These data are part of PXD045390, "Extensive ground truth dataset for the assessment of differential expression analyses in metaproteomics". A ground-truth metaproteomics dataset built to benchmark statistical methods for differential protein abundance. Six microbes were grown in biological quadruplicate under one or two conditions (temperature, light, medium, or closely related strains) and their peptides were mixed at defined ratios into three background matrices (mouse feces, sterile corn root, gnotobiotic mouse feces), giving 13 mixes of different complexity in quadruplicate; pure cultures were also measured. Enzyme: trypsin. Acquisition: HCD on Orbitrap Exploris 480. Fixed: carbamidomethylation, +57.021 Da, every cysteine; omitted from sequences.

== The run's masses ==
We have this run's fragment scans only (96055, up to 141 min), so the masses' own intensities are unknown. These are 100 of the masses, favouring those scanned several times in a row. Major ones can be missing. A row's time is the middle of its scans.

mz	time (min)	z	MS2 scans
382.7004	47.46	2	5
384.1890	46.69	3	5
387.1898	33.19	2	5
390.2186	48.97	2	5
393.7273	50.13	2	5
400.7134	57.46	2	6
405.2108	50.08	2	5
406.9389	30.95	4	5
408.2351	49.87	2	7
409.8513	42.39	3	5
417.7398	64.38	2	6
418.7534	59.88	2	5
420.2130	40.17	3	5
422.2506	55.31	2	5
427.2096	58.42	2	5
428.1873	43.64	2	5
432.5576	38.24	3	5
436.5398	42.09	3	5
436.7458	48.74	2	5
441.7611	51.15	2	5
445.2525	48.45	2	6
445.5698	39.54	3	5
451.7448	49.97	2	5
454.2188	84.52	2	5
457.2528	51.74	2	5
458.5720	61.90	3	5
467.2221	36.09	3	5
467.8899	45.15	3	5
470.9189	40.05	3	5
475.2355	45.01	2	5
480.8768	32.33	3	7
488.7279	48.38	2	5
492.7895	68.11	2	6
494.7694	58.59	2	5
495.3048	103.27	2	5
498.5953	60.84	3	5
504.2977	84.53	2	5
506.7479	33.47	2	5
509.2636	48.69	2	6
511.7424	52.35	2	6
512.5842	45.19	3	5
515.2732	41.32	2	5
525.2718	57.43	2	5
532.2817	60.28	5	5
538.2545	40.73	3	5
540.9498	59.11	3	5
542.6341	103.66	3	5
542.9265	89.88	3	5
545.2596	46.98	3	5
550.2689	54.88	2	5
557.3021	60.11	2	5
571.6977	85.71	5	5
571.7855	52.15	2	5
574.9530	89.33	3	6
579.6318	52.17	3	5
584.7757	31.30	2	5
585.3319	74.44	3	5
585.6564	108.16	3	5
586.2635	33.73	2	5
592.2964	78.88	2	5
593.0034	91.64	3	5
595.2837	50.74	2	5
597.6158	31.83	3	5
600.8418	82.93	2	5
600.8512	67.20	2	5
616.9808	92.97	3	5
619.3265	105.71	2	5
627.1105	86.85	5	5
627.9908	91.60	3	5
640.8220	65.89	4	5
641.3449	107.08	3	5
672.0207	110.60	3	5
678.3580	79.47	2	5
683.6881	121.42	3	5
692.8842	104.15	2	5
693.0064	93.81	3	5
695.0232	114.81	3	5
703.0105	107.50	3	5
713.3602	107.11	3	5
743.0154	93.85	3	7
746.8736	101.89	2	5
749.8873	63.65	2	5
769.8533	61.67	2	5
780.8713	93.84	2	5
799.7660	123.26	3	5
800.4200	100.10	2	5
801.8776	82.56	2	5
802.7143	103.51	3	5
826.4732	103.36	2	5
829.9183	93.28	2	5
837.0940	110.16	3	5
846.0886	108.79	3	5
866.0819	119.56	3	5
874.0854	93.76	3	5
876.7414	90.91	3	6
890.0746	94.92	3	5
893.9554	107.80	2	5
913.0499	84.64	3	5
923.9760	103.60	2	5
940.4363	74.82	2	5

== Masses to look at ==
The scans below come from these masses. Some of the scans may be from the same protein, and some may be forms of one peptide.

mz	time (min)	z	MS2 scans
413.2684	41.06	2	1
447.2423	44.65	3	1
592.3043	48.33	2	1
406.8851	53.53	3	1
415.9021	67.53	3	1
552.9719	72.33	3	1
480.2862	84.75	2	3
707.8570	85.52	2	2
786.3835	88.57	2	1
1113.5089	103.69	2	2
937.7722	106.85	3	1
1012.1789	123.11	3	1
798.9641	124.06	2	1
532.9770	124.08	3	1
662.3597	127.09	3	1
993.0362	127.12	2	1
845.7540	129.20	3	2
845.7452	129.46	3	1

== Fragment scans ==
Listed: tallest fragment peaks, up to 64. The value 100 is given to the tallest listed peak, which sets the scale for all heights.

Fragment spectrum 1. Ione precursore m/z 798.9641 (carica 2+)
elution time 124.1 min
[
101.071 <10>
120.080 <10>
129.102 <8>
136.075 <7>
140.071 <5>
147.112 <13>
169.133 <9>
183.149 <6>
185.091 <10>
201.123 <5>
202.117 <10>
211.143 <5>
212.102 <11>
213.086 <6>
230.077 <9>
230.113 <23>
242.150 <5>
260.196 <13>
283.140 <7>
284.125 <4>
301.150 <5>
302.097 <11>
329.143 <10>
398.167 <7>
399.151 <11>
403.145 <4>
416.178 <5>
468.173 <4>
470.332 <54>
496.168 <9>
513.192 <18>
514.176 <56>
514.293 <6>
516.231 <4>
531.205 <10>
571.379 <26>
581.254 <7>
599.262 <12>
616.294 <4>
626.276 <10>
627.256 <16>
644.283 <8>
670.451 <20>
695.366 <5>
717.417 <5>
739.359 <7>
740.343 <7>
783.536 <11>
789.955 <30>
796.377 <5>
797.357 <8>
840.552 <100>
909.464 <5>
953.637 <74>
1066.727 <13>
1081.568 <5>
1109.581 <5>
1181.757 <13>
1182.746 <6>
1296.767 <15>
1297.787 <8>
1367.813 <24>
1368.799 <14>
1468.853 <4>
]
Leading candidate: QTADDILGLVTPILK (secure)
Protein: 3-methylmercaptopropionyl-CoA dehydrogenase (RL0591, Q1MLR9, Rhizobium johnstonii)
Peak annotations:
a1	101.071
y1-H2O	129.102
y1	147.112
int. PI-CO	183.149
int. VT	201.123
a2	202.117
int. PI	211.143
b2-H2O	212.102
b2-NH3	213.086
b2	230.113
y2	260.196
b3-H2O	283.140
b3-NH3	284.125
b3	301.150
int. ADD	302.097
b4-H2O	398.167
b4-NH3	399.151
int. TADD	403.145
b4	416.178
y4	470.332
b5-H2O	513.192
b5-NH3	514.176
b5	531.205
y5	571.379
a6	616.294
b6-H2O	626.276
b6-NH3	627.256
b6	644.283
y6	670.451
b7-H2O	739.359
b7-NH3	740.343
y7	783.536
p-H2O++	789.955
b8-H2O	796.377
b8-NH3	797.357
y8	840.552
b9-H2O	909.464
y9	953.637
y10	1066.727
b11-H2O	1109.581
y11	1181.757
y12	1296.767
y13	1367.813
y14	1468.853

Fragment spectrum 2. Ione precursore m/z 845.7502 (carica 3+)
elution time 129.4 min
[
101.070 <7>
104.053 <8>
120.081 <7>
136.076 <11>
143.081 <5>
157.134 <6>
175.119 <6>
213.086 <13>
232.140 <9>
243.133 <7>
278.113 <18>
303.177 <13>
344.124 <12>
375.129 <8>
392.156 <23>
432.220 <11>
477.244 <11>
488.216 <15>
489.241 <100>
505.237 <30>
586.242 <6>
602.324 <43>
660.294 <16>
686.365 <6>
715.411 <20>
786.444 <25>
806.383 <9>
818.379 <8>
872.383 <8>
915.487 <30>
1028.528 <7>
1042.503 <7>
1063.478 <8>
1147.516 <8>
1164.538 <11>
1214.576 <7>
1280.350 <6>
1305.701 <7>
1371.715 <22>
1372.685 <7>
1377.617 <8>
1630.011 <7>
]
Leading candidate: YNNLPGFADATPDMIEAILGEAGR (probable)
Protein: 3-methylmercaptopropionyl-CoA dehydrogenase (RL0591, Q1MLR9, Rhizobium johnstonii)
Peak annotations:
immonium M	104.053
immonium F	120.081
immonium Y	136.076
y1	175.119
int. PD	213.086
y2	232.140
int. IE	243.133
b2	278.113
y3	303.177
int. PDM	344.124
b3-NH3	375.129
b3	392.156
y4	432.220
a4	477.244
b4-NH3	488.216
y5	489.241
b4	505.237
y6	602.324
y7	715.411
y8	786.444
b7	806.383
y9	915.487
b10	1063.478
b11	1164.538

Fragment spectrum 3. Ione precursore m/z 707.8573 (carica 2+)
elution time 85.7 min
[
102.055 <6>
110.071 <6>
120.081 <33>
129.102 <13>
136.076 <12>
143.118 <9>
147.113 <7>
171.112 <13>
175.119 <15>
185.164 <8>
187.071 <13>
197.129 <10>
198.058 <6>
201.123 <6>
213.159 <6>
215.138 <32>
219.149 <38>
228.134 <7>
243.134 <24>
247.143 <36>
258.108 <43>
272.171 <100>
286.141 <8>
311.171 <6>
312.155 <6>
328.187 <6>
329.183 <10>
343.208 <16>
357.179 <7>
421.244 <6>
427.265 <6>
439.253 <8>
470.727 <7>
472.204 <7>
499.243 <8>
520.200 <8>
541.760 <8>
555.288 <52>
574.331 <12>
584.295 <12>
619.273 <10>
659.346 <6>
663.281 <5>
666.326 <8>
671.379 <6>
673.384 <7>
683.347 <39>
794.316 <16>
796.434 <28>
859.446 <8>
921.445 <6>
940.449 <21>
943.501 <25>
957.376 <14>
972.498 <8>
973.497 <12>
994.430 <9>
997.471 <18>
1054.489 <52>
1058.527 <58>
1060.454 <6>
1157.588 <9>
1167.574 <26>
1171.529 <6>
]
Leading candidate: ADAVDFIQPDAPR (probable)
Protein: Mandelate racemase (pRL120237, Q1M4M2, Rhizobium johnstonii)
Peak annotations:
immonium F	120.081
int. AV-CO	143.118
int. AV	171.112
y1	175.119
b2	187.071
b3	258.108
y2	272.171
int. DAV	286.141
a4	329.183
y3	343.208
b4	357.179
b5	472.204
y5	555.288
b6	619.273
y6-NH3	666.326
y6	683.347
y7	796.434
b9-NH3	940.449
y8	943.501
b10-H2O	1054.489
y9	1058.527
y10	1157.588

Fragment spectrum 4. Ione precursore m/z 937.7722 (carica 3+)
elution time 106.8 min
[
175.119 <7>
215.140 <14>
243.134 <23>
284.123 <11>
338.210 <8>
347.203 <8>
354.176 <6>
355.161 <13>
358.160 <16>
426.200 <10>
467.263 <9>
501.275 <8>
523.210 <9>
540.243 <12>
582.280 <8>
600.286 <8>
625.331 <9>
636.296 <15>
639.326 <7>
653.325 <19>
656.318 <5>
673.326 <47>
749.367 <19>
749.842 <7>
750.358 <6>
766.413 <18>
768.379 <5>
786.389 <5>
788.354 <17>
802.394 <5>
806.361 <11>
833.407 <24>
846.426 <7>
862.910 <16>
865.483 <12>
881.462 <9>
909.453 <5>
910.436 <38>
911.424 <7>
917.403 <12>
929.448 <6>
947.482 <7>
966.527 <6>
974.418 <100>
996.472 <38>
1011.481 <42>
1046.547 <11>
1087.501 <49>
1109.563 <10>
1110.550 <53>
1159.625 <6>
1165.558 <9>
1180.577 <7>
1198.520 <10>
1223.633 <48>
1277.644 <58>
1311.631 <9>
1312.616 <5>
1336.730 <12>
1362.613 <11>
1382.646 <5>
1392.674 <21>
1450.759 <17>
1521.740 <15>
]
Leading candidate: AGGPALYAHACELADNLIGEDPNDTAR (uncertain); AGGPALYAHACEIADNLIGEDPNDTAR (uncertain)
Mass alone cannot separate the I and L versions.
Protein: Mandelate racemase (pRL120237, Q1M4M2, Rhizobium johnstonii)
Peak annotations for the first candidate:
y1	175.119
y3	347.203
b5	354.176
b6	467.263
b13++	656.318
y6	673.326
y7	788.354
b16++	806.361
b17++	862.910
a10	881.462
b10	909.453
b18-H2O++	910.436
y8	917.403
y9	974.418
y10	1087.501
b12	1198.520
b13	1311.631
b14	1382.646

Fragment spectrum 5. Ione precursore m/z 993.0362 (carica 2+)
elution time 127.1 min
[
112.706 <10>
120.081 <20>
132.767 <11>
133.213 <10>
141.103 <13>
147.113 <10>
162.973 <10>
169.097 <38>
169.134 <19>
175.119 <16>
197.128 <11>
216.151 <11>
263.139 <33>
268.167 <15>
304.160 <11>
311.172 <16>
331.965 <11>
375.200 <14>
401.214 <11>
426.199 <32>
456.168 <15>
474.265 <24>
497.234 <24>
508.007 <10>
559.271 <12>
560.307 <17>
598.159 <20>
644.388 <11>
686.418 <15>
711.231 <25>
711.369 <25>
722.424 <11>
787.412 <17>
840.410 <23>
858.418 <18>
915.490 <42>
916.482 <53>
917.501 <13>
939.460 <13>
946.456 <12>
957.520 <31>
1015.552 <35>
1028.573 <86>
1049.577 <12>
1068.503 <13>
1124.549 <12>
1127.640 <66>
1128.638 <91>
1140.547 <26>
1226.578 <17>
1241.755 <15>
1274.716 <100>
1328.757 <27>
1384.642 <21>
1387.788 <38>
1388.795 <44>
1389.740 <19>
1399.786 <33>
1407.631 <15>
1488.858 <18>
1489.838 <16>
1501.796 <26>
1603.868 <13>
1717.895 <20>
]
Leading candidate: APVNDTLFVLNDVLGLER (secure)
Protein: 3-methylmercaptopropionyl-CoA dehydrogenase (RL0591, Q1MLR9, Rhizobium johnstonii)
Peak annotations:
immonium F	120.081
a2	141.103
b2	169.097
int. PV-CO	169.134
y1	175.119
int. PV	197.128
b3	268.167
y2	304.160
int. PVN	311.172
int. PVND	426.199
y4	474.265
b5	497.234
y6	686.418
b7	711.369
b8-H2O	840.410
y8	915.490
b9	957.520
y9	1028.573
y10	1127.640
y10 M+1	1128.638
y11	1274.716
y12	1387.788
y12 M+1	1388.795
y13	1488.858
y14	1603.868
y15	1717.895

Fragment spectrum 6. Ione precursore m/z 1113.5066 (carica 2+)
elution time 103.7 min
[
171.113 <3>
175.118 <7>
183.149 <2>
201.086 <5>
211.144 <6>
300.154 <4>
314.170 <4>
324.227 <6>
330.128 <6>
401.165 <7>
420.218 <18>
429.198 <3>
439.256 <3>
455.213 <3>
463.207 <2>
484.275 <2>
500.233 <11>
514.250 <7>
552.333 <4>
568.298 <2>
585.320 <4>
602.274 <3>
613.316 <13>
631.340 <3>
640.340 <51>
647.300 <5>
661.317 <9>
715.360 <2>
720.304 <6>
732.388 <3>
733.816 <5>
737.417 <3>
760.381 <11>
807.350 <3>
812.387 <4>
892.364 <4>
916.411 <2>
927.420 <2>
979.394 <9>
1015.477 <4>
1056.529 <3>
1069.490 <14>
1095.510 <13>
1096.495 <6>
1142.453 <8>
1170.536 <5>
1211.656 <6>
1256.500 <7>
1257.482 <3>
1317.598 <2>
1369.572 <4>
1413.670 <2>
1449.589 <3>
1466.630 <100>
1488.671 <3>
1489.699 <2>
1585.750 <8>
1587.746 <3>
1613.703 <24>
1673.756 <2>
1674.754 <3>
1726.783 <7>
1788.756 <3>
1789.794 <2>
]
Leading candidate: VAEEALFPLNYSGDQEGCAR (secure)
Protein: 3-methylmercaptopropionyl-CoA dehydrogenase (RL0591, Q1MLR9, Rhizobium johnstonii)
Peak annotations:
b2	171.113
y1	175.118
int. AE	201.086
b3	300.154
int. EAL	314.170
int. AEE	330.128
int. AEEA	401.165
b4	429.198
y4	463.207
b5	500.233
a6	585.320
b6	613.316
y6	720.304
a7	732.388
y13++	733.816
b7	760.381
y14++	807.350
y8	892.364
y9	979.394
y10	1142.453
y11	1256.500
y12	1369.572
y13-NH3	1449.589
y13	1466.630
b14-H2O	1488.671
b14-NH3	1489.699
y14	1613.703
y15	1726.783
Apparently also in the isolation window: LPLIDGQGNFGSVDGDPPAAER, charge 2, m/z 1113.04; its peaks: b2 211.144, b3 324.227, b5 552.333, y6 640.340, b7 737.417, y8 812.387, y9 927.420, y12 1170.536, y13 1317.598, b16 1585.750, y17 1673.756

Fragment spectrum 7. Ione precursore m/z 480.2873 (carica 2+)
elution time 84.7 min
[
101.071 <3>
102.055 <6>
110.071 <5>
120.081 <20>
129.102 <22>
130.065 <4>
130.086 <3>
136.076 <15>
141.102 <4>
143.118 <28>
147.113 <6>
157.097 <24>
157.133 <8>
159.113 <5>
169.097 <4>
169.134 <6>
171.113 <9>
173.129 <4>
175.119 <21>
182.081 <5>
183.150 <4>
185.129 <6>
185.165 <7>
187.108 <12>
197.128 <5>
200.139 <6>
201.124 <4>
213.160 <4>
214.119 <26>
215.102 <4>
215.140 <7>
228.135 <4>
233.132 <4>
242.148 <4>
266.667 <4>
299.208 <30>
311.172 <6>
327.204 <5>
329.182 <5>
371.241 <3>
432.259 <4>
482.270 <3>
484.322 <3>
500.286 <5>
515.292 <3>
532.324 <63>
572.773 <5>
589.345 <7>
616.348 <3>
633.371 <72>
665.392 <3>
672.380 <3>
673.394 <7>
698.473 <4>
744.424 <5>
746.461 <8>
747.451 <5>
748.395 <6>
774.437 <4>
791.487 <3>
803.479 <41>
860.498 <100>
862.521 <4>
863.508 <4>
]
Leading candidate: VGGITPFLR (secure)
Protein: Mandelate racemase (pRL120237, Q1M4M2, Rhizobium johnstonii)
Peak annotations:
immonium F	120.081
a2	129.102
int. GI-CO	143.118
b2	157.097
int. GI	171.113
y1	175.119
int. IT-H2O	197.128
b3	214.119
int. IT	215.140
int. GGI	228.135
y4++	266.667
a4	299.208
b4	327.204
int. GGIT	329.182
y4-NH3	515.292
y4	532.324
y5-NH3	616.348
y5	633.371
b7	672.380
y6	746.461
y7	803.479
y8	860.498

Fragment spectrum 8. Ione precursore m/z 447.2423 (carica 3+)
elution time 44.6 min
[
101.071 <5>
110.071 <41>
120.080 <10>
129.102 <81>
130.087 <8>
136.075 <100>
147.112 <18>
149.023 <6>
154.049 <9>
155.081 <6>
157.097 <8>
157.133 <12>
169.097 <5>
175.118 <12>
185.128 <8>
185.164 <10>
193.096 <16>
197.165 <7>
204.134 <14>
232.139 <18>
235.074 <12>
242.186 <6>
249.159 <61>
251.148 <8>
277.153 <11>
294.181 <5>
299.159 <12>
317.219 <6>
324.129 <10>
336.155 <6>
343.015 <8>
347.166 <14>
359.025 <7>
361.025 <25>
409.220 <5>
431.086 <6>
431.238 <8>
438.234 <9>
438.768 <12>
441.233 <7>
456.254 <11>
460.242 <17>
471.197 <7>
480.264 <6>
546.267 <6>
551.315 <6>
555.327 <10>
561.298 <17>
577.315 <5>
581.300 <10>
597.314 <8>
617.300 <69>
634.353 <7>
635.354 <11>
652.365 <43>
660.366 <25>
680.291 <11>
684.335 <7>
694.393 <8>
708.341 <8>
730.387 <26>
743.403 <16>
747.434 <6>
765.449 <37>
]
Leading candidate: RLDAVTSHIDGR (secure)
Protein: Mandelate racemase (pRL120237, Q1M4M2, Rhizobium johnstonii)
Peak annotations:
immonium H	110.071
y1	175.118
y2	232.139
y5++	299.159
y3	347.166
p-H2O+++	441.233
b4	456.254
y4	460.242
b10-NH3++	546.267
b5	555.327
y5	597.314
y6	684.335
b7	743.403

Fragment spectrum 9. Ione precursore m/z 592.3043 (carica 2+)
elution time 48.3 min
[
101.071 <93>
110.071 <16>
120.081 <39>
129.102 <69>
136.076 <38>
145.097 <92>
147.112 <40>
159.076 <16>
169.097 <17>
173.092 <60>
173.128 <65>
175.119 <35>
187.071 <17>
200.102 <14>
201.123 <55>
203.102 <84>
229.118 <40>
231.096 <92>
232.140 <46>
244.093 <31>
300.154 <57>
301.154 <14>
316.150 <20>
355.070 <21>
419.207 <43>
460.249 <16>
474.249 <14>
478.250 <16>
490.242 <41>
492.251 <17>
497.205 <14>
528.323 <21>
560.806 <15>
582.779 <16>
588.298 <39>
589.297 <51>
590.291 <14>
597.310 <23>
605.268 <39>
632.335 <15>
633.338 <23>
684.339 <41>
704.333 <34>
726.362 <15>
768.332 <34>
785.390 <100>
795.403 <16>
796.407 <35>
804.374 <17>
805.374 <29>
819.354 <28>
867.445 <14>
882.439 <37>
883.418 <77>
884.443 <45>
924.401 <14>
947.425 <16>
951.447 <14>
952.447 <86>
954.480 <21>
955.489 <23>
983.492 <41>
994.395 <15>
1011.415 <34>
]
Relative to scan 8, this peptide measures about 156.11 Da lighter. The peaks in common include that scan's y1, y2, y4, y5 and y6.
Leading candidate: LDAVTSHIDGR (secure)
Protein: Mandelate racemase (pRL120237, Q1M4M2, Rhizobium johnstonii)
Peak annotations:
immonium H	110.071
y1	175.119
a2	201.123
b2	229.118
y2	232.140
b3	300.154
y4	460.249
y9++	478.250
y5	597.310
y6	684.339
y7	785.390
y9	955.489

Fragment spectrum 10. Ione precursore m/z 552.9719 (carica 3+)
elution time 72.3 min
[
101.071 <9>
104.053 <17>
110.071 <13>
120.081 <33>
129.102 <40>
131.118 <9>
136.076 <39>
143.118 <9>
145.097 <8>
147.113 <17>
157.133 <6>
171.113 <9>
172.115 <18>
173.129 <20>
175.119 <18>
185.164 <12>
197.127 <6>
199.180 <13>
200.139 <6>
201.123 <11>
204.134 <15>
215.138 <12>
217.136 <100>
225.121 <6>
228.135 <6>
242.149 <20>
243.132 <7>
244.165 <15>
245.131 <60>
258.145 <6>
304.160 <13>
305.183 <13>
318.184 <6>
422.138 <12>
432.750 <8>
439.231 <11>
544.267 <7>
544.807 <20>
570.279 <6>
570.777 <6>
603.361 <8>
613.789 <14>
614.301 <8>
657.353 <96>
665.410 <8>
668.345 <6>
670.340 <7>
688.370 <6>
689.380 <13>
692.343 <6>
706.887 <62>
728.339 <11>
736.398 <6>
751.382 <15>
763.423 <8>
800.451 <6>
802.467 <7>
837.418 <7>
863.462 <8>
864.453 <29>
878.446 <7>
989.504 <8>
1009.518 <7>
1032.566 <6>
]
Leading candidate: MIVPARPGLGCSLTGK (probable)
Protein: Mandelate racemase (pRL120237, Q1M4M2, Rhizobium johnstonii)
Peak annotations:
immonium M	104.053
y1-H2O	129.102
int. GL-CO	143.118
y1	147.113
int. GL	171.113
int. VP	197.127
y4-NH3++	201.123
y2	204.134
int. LT	215.138
a2	217.136
int. GLG	228.135
b2	245.131
y3	305.183
y13++	657.353
b13-NH3++	668.345
y14++	706.887
y15++	763.423
y10	989.504

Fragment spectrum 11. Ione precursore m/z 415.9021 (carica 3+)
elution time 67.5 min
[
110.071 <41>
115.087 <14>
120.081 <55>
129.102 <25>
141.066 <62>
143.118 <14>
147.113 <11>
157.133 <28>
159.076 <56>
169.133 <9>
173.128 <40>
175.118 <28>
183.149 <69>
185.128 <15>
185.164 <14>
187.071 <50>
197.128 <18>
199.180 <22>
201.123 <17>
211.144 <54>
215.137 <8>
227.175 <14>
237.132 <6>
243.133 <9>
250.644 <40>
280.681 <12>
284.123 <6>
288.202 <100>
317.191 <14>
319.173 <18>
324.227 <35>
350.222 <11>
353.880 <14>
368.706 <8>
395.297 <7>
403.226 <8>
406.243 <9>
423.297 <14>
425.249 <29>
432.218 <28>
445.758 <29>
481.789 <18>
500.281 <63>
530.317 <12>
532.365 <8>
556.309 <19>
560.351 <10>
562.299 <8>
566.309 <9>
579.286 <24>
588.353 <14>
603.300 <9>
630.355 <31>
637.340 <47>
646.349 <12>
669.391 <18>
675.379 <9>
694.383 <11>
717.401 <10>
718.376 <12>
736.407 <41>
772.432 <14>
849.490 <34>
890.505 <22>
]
Leading candidate: ADPIIVHPDIR (secure)
Protein: 3-methylmercaptopropionyl-CoA dehydrogenase (RL0591, Q1MLR9, Rhizobium johnstonii)
Peak annotations:
immonium H	110.071
a2	159.076
y1	175.118
b2	187.071
y4++	250.644
b3	284.123
y2	288.202
y5++	319.173
int. PII	324.227
y9+++	353.880
y6++	368.706
y3	403.226
int. PIIV	423.297
y7++	425.249
y8++	481.789
y4	500.281
y9++	530.317
int. PIIVH	560.351
y5	637.340
y6	736.407
y7	849.490

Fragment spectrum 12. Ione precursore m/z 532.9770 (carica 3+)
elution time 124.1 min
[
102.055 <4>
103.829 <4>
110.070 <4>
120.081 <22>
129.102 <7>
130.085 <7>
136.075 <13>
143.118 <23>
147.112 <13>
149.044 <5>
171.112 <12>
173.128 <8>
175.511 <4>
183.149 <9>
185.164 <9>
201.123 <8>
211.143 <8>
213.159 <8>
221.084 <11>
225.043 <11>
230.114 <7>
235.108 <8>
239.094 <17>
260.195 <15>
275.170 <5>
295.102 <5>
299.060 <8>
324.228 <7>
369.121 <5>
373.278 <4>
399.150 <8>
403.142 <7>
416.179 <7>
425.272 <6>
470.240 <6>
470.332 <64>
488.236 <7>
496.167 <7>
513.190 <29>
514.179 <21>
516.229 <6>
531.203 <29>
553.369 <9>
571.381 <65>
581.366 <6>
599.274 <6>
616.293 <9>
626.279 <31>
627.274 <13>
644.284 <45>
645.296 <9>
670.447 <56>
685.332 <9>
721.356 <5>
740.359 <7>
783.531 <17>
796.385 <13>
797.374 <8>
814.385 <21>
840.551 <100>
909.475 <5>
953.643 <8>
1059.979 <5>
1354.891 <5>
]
Same neutral mass as scan 1, in a different charge state and at about the same time. Shared peaks include that scan's y1, y2, y4, y5, y6, y7, y8 and y9.
Leading candidate: QTADDILGLVTPILK (secure)
Protein: 3-methylmercaptopropionyl-CoA dehydrogenase (RL0591, Q1MLR9, Rhizobium johnstonii)
Peak annotations:
y1-H2O	129.102
y1-NH3	130.085
int. LG-CO	143.118
y1	147.112
int. LG	171.112
int. VT-CO	173.128
int. PI-CO	183.149
int. LV-CO	185.164
int. VT	201.123
int. PI	211.143
int. LV	213.159
b2	230.114
y2	260.195
int. PIL	324.228
y3	373.278
b4-NH3	399.150
int. TADD	403.142
b4	416.179
int. TPIL	425.272
y4	470.332
b5-H2O	513.190
b5-NH3	514.179
b5	531.203
y5-H2O	553.369
y5	571.381
a6	616.293
b6-H2O	626.279
b6	644.284
y6	670.447
y7	783.531
b8-H2O	796.385
b8-NH3	797.374
b8	814.385
y8	840.551
b9-H2O	909.475
y9	953.643

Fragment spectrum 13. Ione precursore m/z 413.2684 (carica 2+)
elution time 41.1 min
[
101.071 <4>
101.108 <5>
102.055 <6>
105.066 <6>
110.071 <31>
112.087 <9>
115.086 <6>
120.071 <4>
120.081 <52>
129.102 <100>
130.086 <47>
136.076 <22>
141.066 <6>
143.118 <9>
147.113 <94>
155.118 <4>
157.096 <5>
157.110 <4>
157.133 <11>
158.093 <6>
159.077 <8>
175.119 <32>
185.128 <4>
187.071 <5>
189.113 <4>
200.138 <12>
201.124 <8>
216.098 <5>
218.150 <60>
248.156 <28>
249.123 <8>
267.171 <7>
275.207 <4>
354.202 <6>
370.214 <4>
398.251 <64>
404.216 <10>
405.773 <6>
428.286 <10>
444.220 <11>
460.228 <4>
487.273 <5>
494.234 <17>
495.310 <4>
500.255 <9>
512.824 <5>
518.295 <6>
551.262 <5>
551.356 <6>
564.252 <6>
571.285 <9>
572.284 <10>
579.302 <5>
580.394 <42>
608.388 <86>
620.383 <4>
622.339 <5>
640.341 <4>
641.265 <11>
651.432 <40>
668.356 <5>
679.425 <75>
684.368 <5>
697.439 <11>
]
Leading candidate: RAGLPLAK (uncertain)
Protein: Mandelate racemase (pRL120237, Q1M4M2, Rhizobium johnstonii), if the peptide is right
Peak annotations:
immonium K	101.108
immonium R-NH3	112.087
y1-H2O	129.102
y1-NH3	130.086
y1	147.113
int. LA-CO	157.133
int. LA	185.128
y2-H2O	200.138
y2-NH3	201.124
y2	218.150
b5++	248.156
b4	398.251
y4	428.286
a6	580.394
b6	608.388
a7	651.432
b7	679.425

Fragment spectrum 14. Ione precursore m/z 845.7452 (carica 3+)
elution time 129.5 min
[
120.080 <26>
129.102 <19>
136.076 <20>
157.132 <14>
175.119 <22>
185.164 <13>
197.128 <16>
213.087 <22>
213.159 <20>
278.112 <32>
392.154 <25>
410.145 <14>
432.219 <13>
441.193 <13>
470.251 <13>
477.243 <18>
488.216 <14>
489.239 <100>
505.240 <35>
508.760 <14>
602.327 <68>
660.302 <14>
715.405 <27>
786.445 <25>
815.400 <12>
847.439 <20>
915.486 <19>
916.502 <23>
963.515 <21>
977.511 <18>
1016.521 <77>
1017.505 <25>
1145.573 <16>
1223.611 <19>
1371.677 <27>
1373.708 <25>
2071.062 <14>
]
The same precursor as scan 2 and at about the same time. The peaks in common include that scan's b4, y1, y4, y5, y6, y7, y8 and y9.
Leading candidate: YNNLPGFADATPDMIEAILGEAGR (probable)
Protein: 3-methylmercaptopropionyl-CoA dehydrogenase (RL0591, Q1MLR9, Rhizobium johnstonii)
Peak annotations:
immonium F	120.080
immonium Y	136.076
y1	175.119
int. PD	213.087
b2	278.112
b3	392.154
y4	432.219
a4	477.243
b4-NH3	488.216
y5	489.239
b4	505.240
y6	602.327
y7	715.405
y8	786.445
y9	915.486
y13	1371.677

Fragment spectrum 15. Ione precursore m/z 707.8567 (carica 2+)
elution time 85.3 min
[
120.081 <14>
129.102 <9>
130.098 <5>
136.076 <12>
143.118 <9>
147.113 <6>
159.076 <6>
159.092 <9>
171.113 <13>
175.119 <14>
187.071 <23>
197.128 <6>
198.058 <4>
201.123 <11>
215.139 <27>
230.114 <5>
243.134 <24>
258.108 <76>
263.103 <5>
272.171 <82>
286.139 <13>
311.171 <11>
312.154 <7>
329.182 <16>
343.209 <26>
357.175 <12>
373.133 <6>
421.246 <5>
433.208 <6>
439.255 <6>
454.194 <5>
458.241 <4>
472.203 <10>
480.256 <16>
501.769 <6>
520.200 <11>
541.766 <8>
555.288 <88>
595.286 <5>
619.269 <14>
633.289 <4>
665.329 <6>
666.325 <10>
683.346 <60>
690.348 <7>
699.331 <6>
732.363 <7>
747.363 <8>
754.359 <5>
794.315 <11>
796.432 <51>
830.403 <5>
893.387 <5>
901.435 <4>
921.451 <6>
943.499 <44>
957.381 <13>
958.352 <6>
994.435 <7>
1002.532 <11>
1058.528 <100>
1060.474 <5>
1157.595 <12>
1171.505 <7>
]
The same precursor as scan 3 and at about the same time. The peaks in common include scan 3's y2, y3, y5, y6, y7, y8, y9 and y10.
Leading candidate: ADAVDFIQPDAPR (probable)
Protein: Mandelate racemase (pRL120237, Q1M4M2, Rhizobium johnstonii)
Peak annotations:
immonium F	120.081
int. AV-CO	143.118
a2	159.076
int. AV	171.113
y1	175.119
b2	187.071
a3	230.114
b3	258.108
int. DF	263.103
y2	272.171
int. DAV	286.139
a4	329.182
y3	343.209
b4	357.175
int. AVDF	433.208
b5-H2O	454.194
b5	472.203
y5	555.288
b6	619.269
y6-NH3	666.325
y6	683.346
b7	732.363
y7	796.432
y8	943.499
y9	1058.528
y10	1157.595

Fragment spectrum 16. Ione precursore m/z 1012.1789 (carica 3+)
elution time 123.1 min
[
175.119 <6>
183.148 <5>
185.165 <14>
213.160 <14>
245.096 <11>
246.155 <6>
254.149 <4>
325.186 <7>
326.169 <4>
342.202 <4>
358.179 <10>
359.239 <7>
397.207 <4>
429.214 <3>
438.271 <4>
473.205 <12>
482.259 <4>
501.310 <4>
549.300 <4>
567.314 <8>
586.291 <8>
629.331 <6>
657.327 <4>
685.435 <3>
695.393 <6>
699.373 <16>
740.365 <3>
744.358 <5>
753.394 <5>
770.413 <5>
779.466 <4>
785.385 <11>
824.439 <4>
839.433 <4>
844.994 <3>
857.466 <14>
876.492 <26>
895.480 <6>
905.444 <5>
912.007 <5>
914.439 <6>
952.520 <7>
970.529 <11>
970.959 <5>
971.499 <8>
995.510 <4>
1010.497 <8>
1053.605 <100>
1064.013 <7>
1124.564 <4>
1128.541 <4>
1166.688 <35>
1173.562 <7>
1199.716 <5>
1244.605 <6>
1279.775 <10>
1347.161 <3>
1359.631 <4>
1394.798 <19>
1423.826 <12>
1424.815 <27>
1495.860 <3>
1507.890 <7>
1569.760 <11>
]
Leading candidate: LVEPLNLEWIEEPLDAYDAEGHAALAR (secure)
Protein: Mandelate racemase (pRL120237, Q1M4M2, Rhizobium johnstonii)
Peak annotations:
y1	175.119
a2	185.165
b2	213.160
y2	246.155
int. PLN	325.186
int. VEP	326.169
b3	342.202
y3	359.239
int. PLDA	397.207
int. LEW	429.214
int. PLNL	438.271
y5	501.310
int. PLNLE	567.314
y7	695.393
int. PLNLEW	753.394
b7	779.466
y15++	785.385
y8	824.439
y9	895.480
y17++	914.439
y18++	970.959
y10	1010.497
y19++	1064.013
y20++	1128.541
y11	1173.562
y12	1244.605
y24++	1347.161
y13	1359.631
y15	1569.760
Apparently also in the isolation window: VTAPM(ox)IDILPVGDAAAIIAR, charge 2, m/z 1012.07; its peaks: b6 629.331, y7 685.435, b7 744.358, b9 970.529, y11 1053.605, y12 1166.688, y13 1279.775, y14 1394.798, y15 1507.890

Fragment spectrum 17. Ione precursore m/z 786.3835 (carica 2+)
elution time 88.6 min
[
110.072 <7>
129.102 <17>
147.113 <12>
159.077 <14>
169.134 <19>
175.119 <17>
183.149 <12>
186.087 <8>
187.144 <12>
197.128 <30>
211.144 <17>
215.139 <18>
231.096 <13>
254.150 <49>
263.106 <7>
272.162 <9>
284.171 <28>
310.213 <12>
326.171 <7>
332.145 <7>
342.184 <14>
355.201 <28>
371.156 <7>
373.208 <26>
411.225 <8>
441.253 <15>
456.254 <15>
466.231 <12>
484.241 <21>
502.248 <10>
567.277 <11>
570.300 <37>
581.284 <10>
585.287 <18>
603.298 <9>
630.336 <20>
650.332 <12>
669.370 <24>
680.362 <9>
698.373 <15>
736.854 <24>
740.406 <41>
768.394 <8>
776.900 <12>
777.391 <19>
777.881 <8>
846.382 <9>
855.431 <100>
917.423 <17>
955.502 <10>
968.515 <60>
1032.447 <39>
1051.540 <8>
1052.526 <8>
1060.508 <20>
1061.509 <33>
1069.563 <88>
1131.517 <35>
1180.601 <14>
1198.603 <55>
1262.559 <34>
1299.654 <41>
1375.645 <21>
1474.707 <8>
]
Leading candidate: VPLMVDANQQWDR (secure)
Protein: Mandelate racemase (pRL120237, Q1M4M2, Rhizobium johnstonii)
Peak annotations:
a2	169.134
y1	175.119
b2	197.128
b3	310.213
int. PLM	342.184
b4	441.253
y12++	736.854
y6	846.382
y7	917.423
y8	1032.447
y9	1131.517
y10	1262.559
y11	1375.645

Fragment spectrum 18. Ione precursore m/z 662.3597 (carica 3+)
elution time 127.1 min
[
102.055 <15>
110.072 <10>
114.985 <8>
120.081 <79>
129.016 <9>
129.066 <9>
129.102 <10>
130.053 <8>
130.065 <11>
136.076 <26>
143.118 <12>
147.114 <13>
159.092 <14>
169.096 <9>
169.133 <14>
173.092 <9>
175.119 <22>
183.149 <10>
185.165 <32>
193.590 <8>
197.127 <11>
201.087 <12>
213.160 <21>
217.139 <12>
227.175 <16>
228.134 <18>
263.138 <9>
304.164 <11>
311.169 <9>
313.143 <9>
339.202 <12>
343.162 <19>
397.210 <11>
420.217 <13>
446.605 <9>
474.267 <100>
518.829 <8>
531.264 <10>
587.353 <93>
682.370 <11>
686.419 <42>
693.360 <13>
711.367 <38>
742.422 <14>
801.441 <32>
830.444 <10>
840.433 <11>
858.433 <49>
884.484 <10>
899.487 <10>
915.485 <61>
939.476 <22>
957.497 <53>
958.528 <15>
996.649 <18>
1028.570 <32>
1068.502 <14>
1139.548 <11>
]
The same neutral mass as scan 5, at another charge and at about the same time. Recurring here: scan 5's b2, b7, y1, y2, y4, y6, y8 and y9.
Leading candidate: APVNDTLFVLNDVLGLER (secure)
Protein: 3-methylmercaptopropionyl-CoA dehydrogenase (RL0591, Q1MLR9, Rhizobium johnstonii)
Peak annotations:
immonium E	102.055
immonium F	120.081
b2	169.096
int. PV-CO	169.133
y1	175.119
int. VL-CO	185.165
int. PV	197.127
int. VL	213.160
int. LN	228.134
y2	304.164
int. PVN	311.169
int. LND	343.162
y4	474.267
y5	587.353
y6	686.419
b7-H2O	693.360
b7	711.367
y7	801.441
a8	830.444
b8-H2O	840.433
b8	858.433
y8	915.485
b9	957.497
y9	1028.570

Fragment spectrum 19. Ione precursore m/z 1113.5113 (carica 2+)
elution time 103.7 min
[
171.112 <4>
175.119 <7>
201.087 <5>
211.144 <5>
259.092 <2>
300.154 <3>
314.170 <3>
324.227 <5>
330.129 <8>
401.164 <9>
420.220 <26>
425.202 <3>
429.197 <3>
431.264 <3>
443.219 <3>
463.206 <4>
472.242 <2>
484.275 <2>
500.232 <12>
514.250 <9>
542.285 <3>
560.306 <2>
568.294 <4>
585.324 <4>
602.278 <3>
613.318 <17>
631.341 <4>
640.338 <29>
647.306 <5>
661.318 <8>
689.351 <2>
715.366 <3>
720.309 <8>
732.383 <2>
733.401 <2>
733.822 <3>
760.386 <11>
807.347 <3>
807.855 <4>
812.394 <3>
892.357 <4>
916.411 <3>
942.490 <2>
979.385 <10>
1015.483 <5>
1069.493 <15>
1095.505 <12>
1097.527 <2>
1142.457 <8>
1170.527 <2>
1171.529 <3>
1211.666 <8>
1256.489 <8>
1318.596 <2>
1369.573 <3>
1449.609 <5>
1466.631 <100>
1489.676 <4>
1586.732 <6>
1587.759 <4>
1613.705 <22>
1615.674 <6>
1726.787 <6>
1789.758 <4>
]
The same precursor as scan 6 and at about the same time. Recurring here: that scan's y10, y11, y12, y13, y13++, y14, y14++ and y15.
Leading candidate: VAEEALFPLNYSGDQEGCAR (secure)
Protein: 3-methylmercaptopropionyl-CoA dehydrogenase (RL0591, Q1MLR9, Rhizobium johnstonii)
Peak annotations:
b2	171.112
y1	175.119
int. AE	201.087
int. PL	211.144
int. EE	259.092
b3	300.154
int. EAL	314.170
int. AEE	330.129
int. AEEA	401.164
b4	429.197
y4	463.206
a5	472.242
b5	500.232
a6	585.324
b6	613.318
y6	720.309
y13++	733.822
b7	760.386
y14++	807.347
y14++ M+1	807.855
y8	892.357
y9	979.385
y10	1142.457
y11	1256.489
y12	1369.573
y13-NH3	1449.609
y13	1466.631
b14-NH3	1489.676
y14	1613.705
y15	1726.787

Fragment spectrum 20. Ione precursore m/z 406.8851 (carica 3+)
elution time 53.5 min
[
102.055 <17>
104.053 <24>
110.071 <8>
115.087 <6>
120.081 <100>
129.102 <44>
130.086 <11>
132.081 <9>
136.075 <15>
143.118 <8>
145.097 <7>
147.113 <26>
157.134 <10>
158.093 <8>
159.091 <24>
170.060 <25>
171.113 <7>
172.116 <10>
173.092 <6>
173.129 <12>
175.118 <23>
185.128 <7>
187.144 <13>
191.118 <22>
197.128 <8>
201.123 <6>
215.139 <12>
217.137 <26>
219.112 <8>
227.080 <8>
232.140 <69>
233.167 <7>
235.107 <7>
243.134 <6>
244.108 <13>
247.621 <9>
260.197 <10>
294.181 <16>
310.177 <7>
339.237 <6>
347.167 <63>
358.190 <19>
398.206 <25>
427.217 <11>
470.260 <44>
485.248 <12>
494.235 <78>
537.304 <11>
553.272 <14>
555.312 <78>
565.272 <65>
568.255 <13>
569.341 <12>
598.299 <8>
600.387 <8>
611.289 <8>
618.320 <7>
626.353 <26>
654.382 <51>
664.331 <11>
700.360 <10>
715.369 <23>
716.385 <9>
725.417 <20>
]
Leading candidate: LAGYVPNEDIK (probable)
Protein: Nucleoside-diphosphate sugar epimerase/dehydratase (PO127_25525, A0AAP3SIF7, Bacteroides thetaiotaomicron)
Peak annotations:
immonium E	102.055
y1-H2O	129.102
y1-NH3	130.086
immonium Y	136.075
y1	147.113
a2	157.134
b2	185.128
y2	260.197
y6++	358.190
y10++	553.272
y5	618.320
b7	715.369

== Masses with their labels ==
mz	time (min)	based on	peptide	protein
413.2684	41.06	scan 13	RAGLPLAK (uncertain)	Mandelate racemase (Q1M4M2), if the peptide is right
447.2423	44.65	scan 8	RLDAVTSHIDGR	Mandelate racemase (Q1M4M2)
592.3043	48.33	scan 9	LDAVTSHIDGR	Mandelate racemase (Q1M4M2)
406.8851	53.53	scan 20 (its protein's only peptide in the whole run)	LAGYVPNEDIK	Nucleoside-diphosphate sugar epimerase/dehydratase (A0AAP3SIF7) (rests on one peptide)
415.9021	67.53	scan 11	ADPIIVHPDIR	3-methylmercaptopropionyl-CoA dehydrogenase (Q1MLR9)
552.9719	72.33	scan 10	MIVPARPGLGCSLTGK	Mandelate racemase (Q1M4M2)
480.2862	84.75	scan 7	VGGITPFLR	Mandelate racemase (Q1M4M2)
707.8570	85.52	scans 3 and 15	ADAVDFIQPDAPR	Mandelate racemase (Q1M4M2)
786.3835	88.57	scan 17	VPLMVDANQQWDR	Mandelate racemase (Q1M4M2)
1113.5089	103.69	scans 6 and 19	VAEEALFPLNYSGDQEGCAR	3-methylmercaptopropionyl-CoA dehydrogenase (Q1MLR9)
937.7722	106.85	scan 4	AGGPALYAHACELADNLIGEDPNDTAR (I or L uncertain)	Mandelate racemase (Q1M4M2)
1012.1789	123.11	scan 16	LVEPLNLEWIEEPLDAYDAEGHAALAR	Mandelate racemase (Q1M4M2)
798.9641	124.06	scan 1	QTADDILGLVTPILK	3-methylmercaptopropionyl-CoA dehydrogenase (Q1MLR9)
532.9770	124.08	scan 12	QTADDILGLVTPILK	3-methylmercaptopropionyl-CoA dehydrogenase (Q1MLR9)
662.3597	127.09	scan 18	APVNDTLFVLNDVLGLER	3-methylmercaptopropionyl-CoA dehydrogenase (Q1MLR9)
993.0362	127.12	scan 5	APVNDTLFVLNDVLGLER	3-methylmercaptopropionyl-CoA dehydrogenase (Q1MLR9)
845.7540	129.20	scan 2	YNNLPGFADATPDMIEAILGEAGR	3-methylmercaptopropionyl-CoA dehydrogenase (Q1MLR9)
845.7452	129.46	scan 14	YNNLPGFADATPDMIEAILGEAGR	3-methylmercaptopropionyl-CoA dehydrogenase (Q1MLR9)

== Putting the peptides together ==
- Scans 1, 2, 5, 6, 11, 12, 14, 18 and 19: 5 peptides of 3-methylmercaptopropionyl-CoA dehydrogenase (RL0591, Q1MLR9, Rhizobium johnstonii). These scans cover residues 6-67, 337-347 and 384-398 of its 598 residues.
- Scans 3, 4, 7, 8, 9, 10, 15, 16 and 17: 8 peptides of Mandelate racemase (pRL120237, Q1M4M2, Rhizobium johnstonii). These scans cover residues 84-110, 209-233, 242-268, 292-313 and 368-383 of its 396 residues. Scan 13 may belong here too.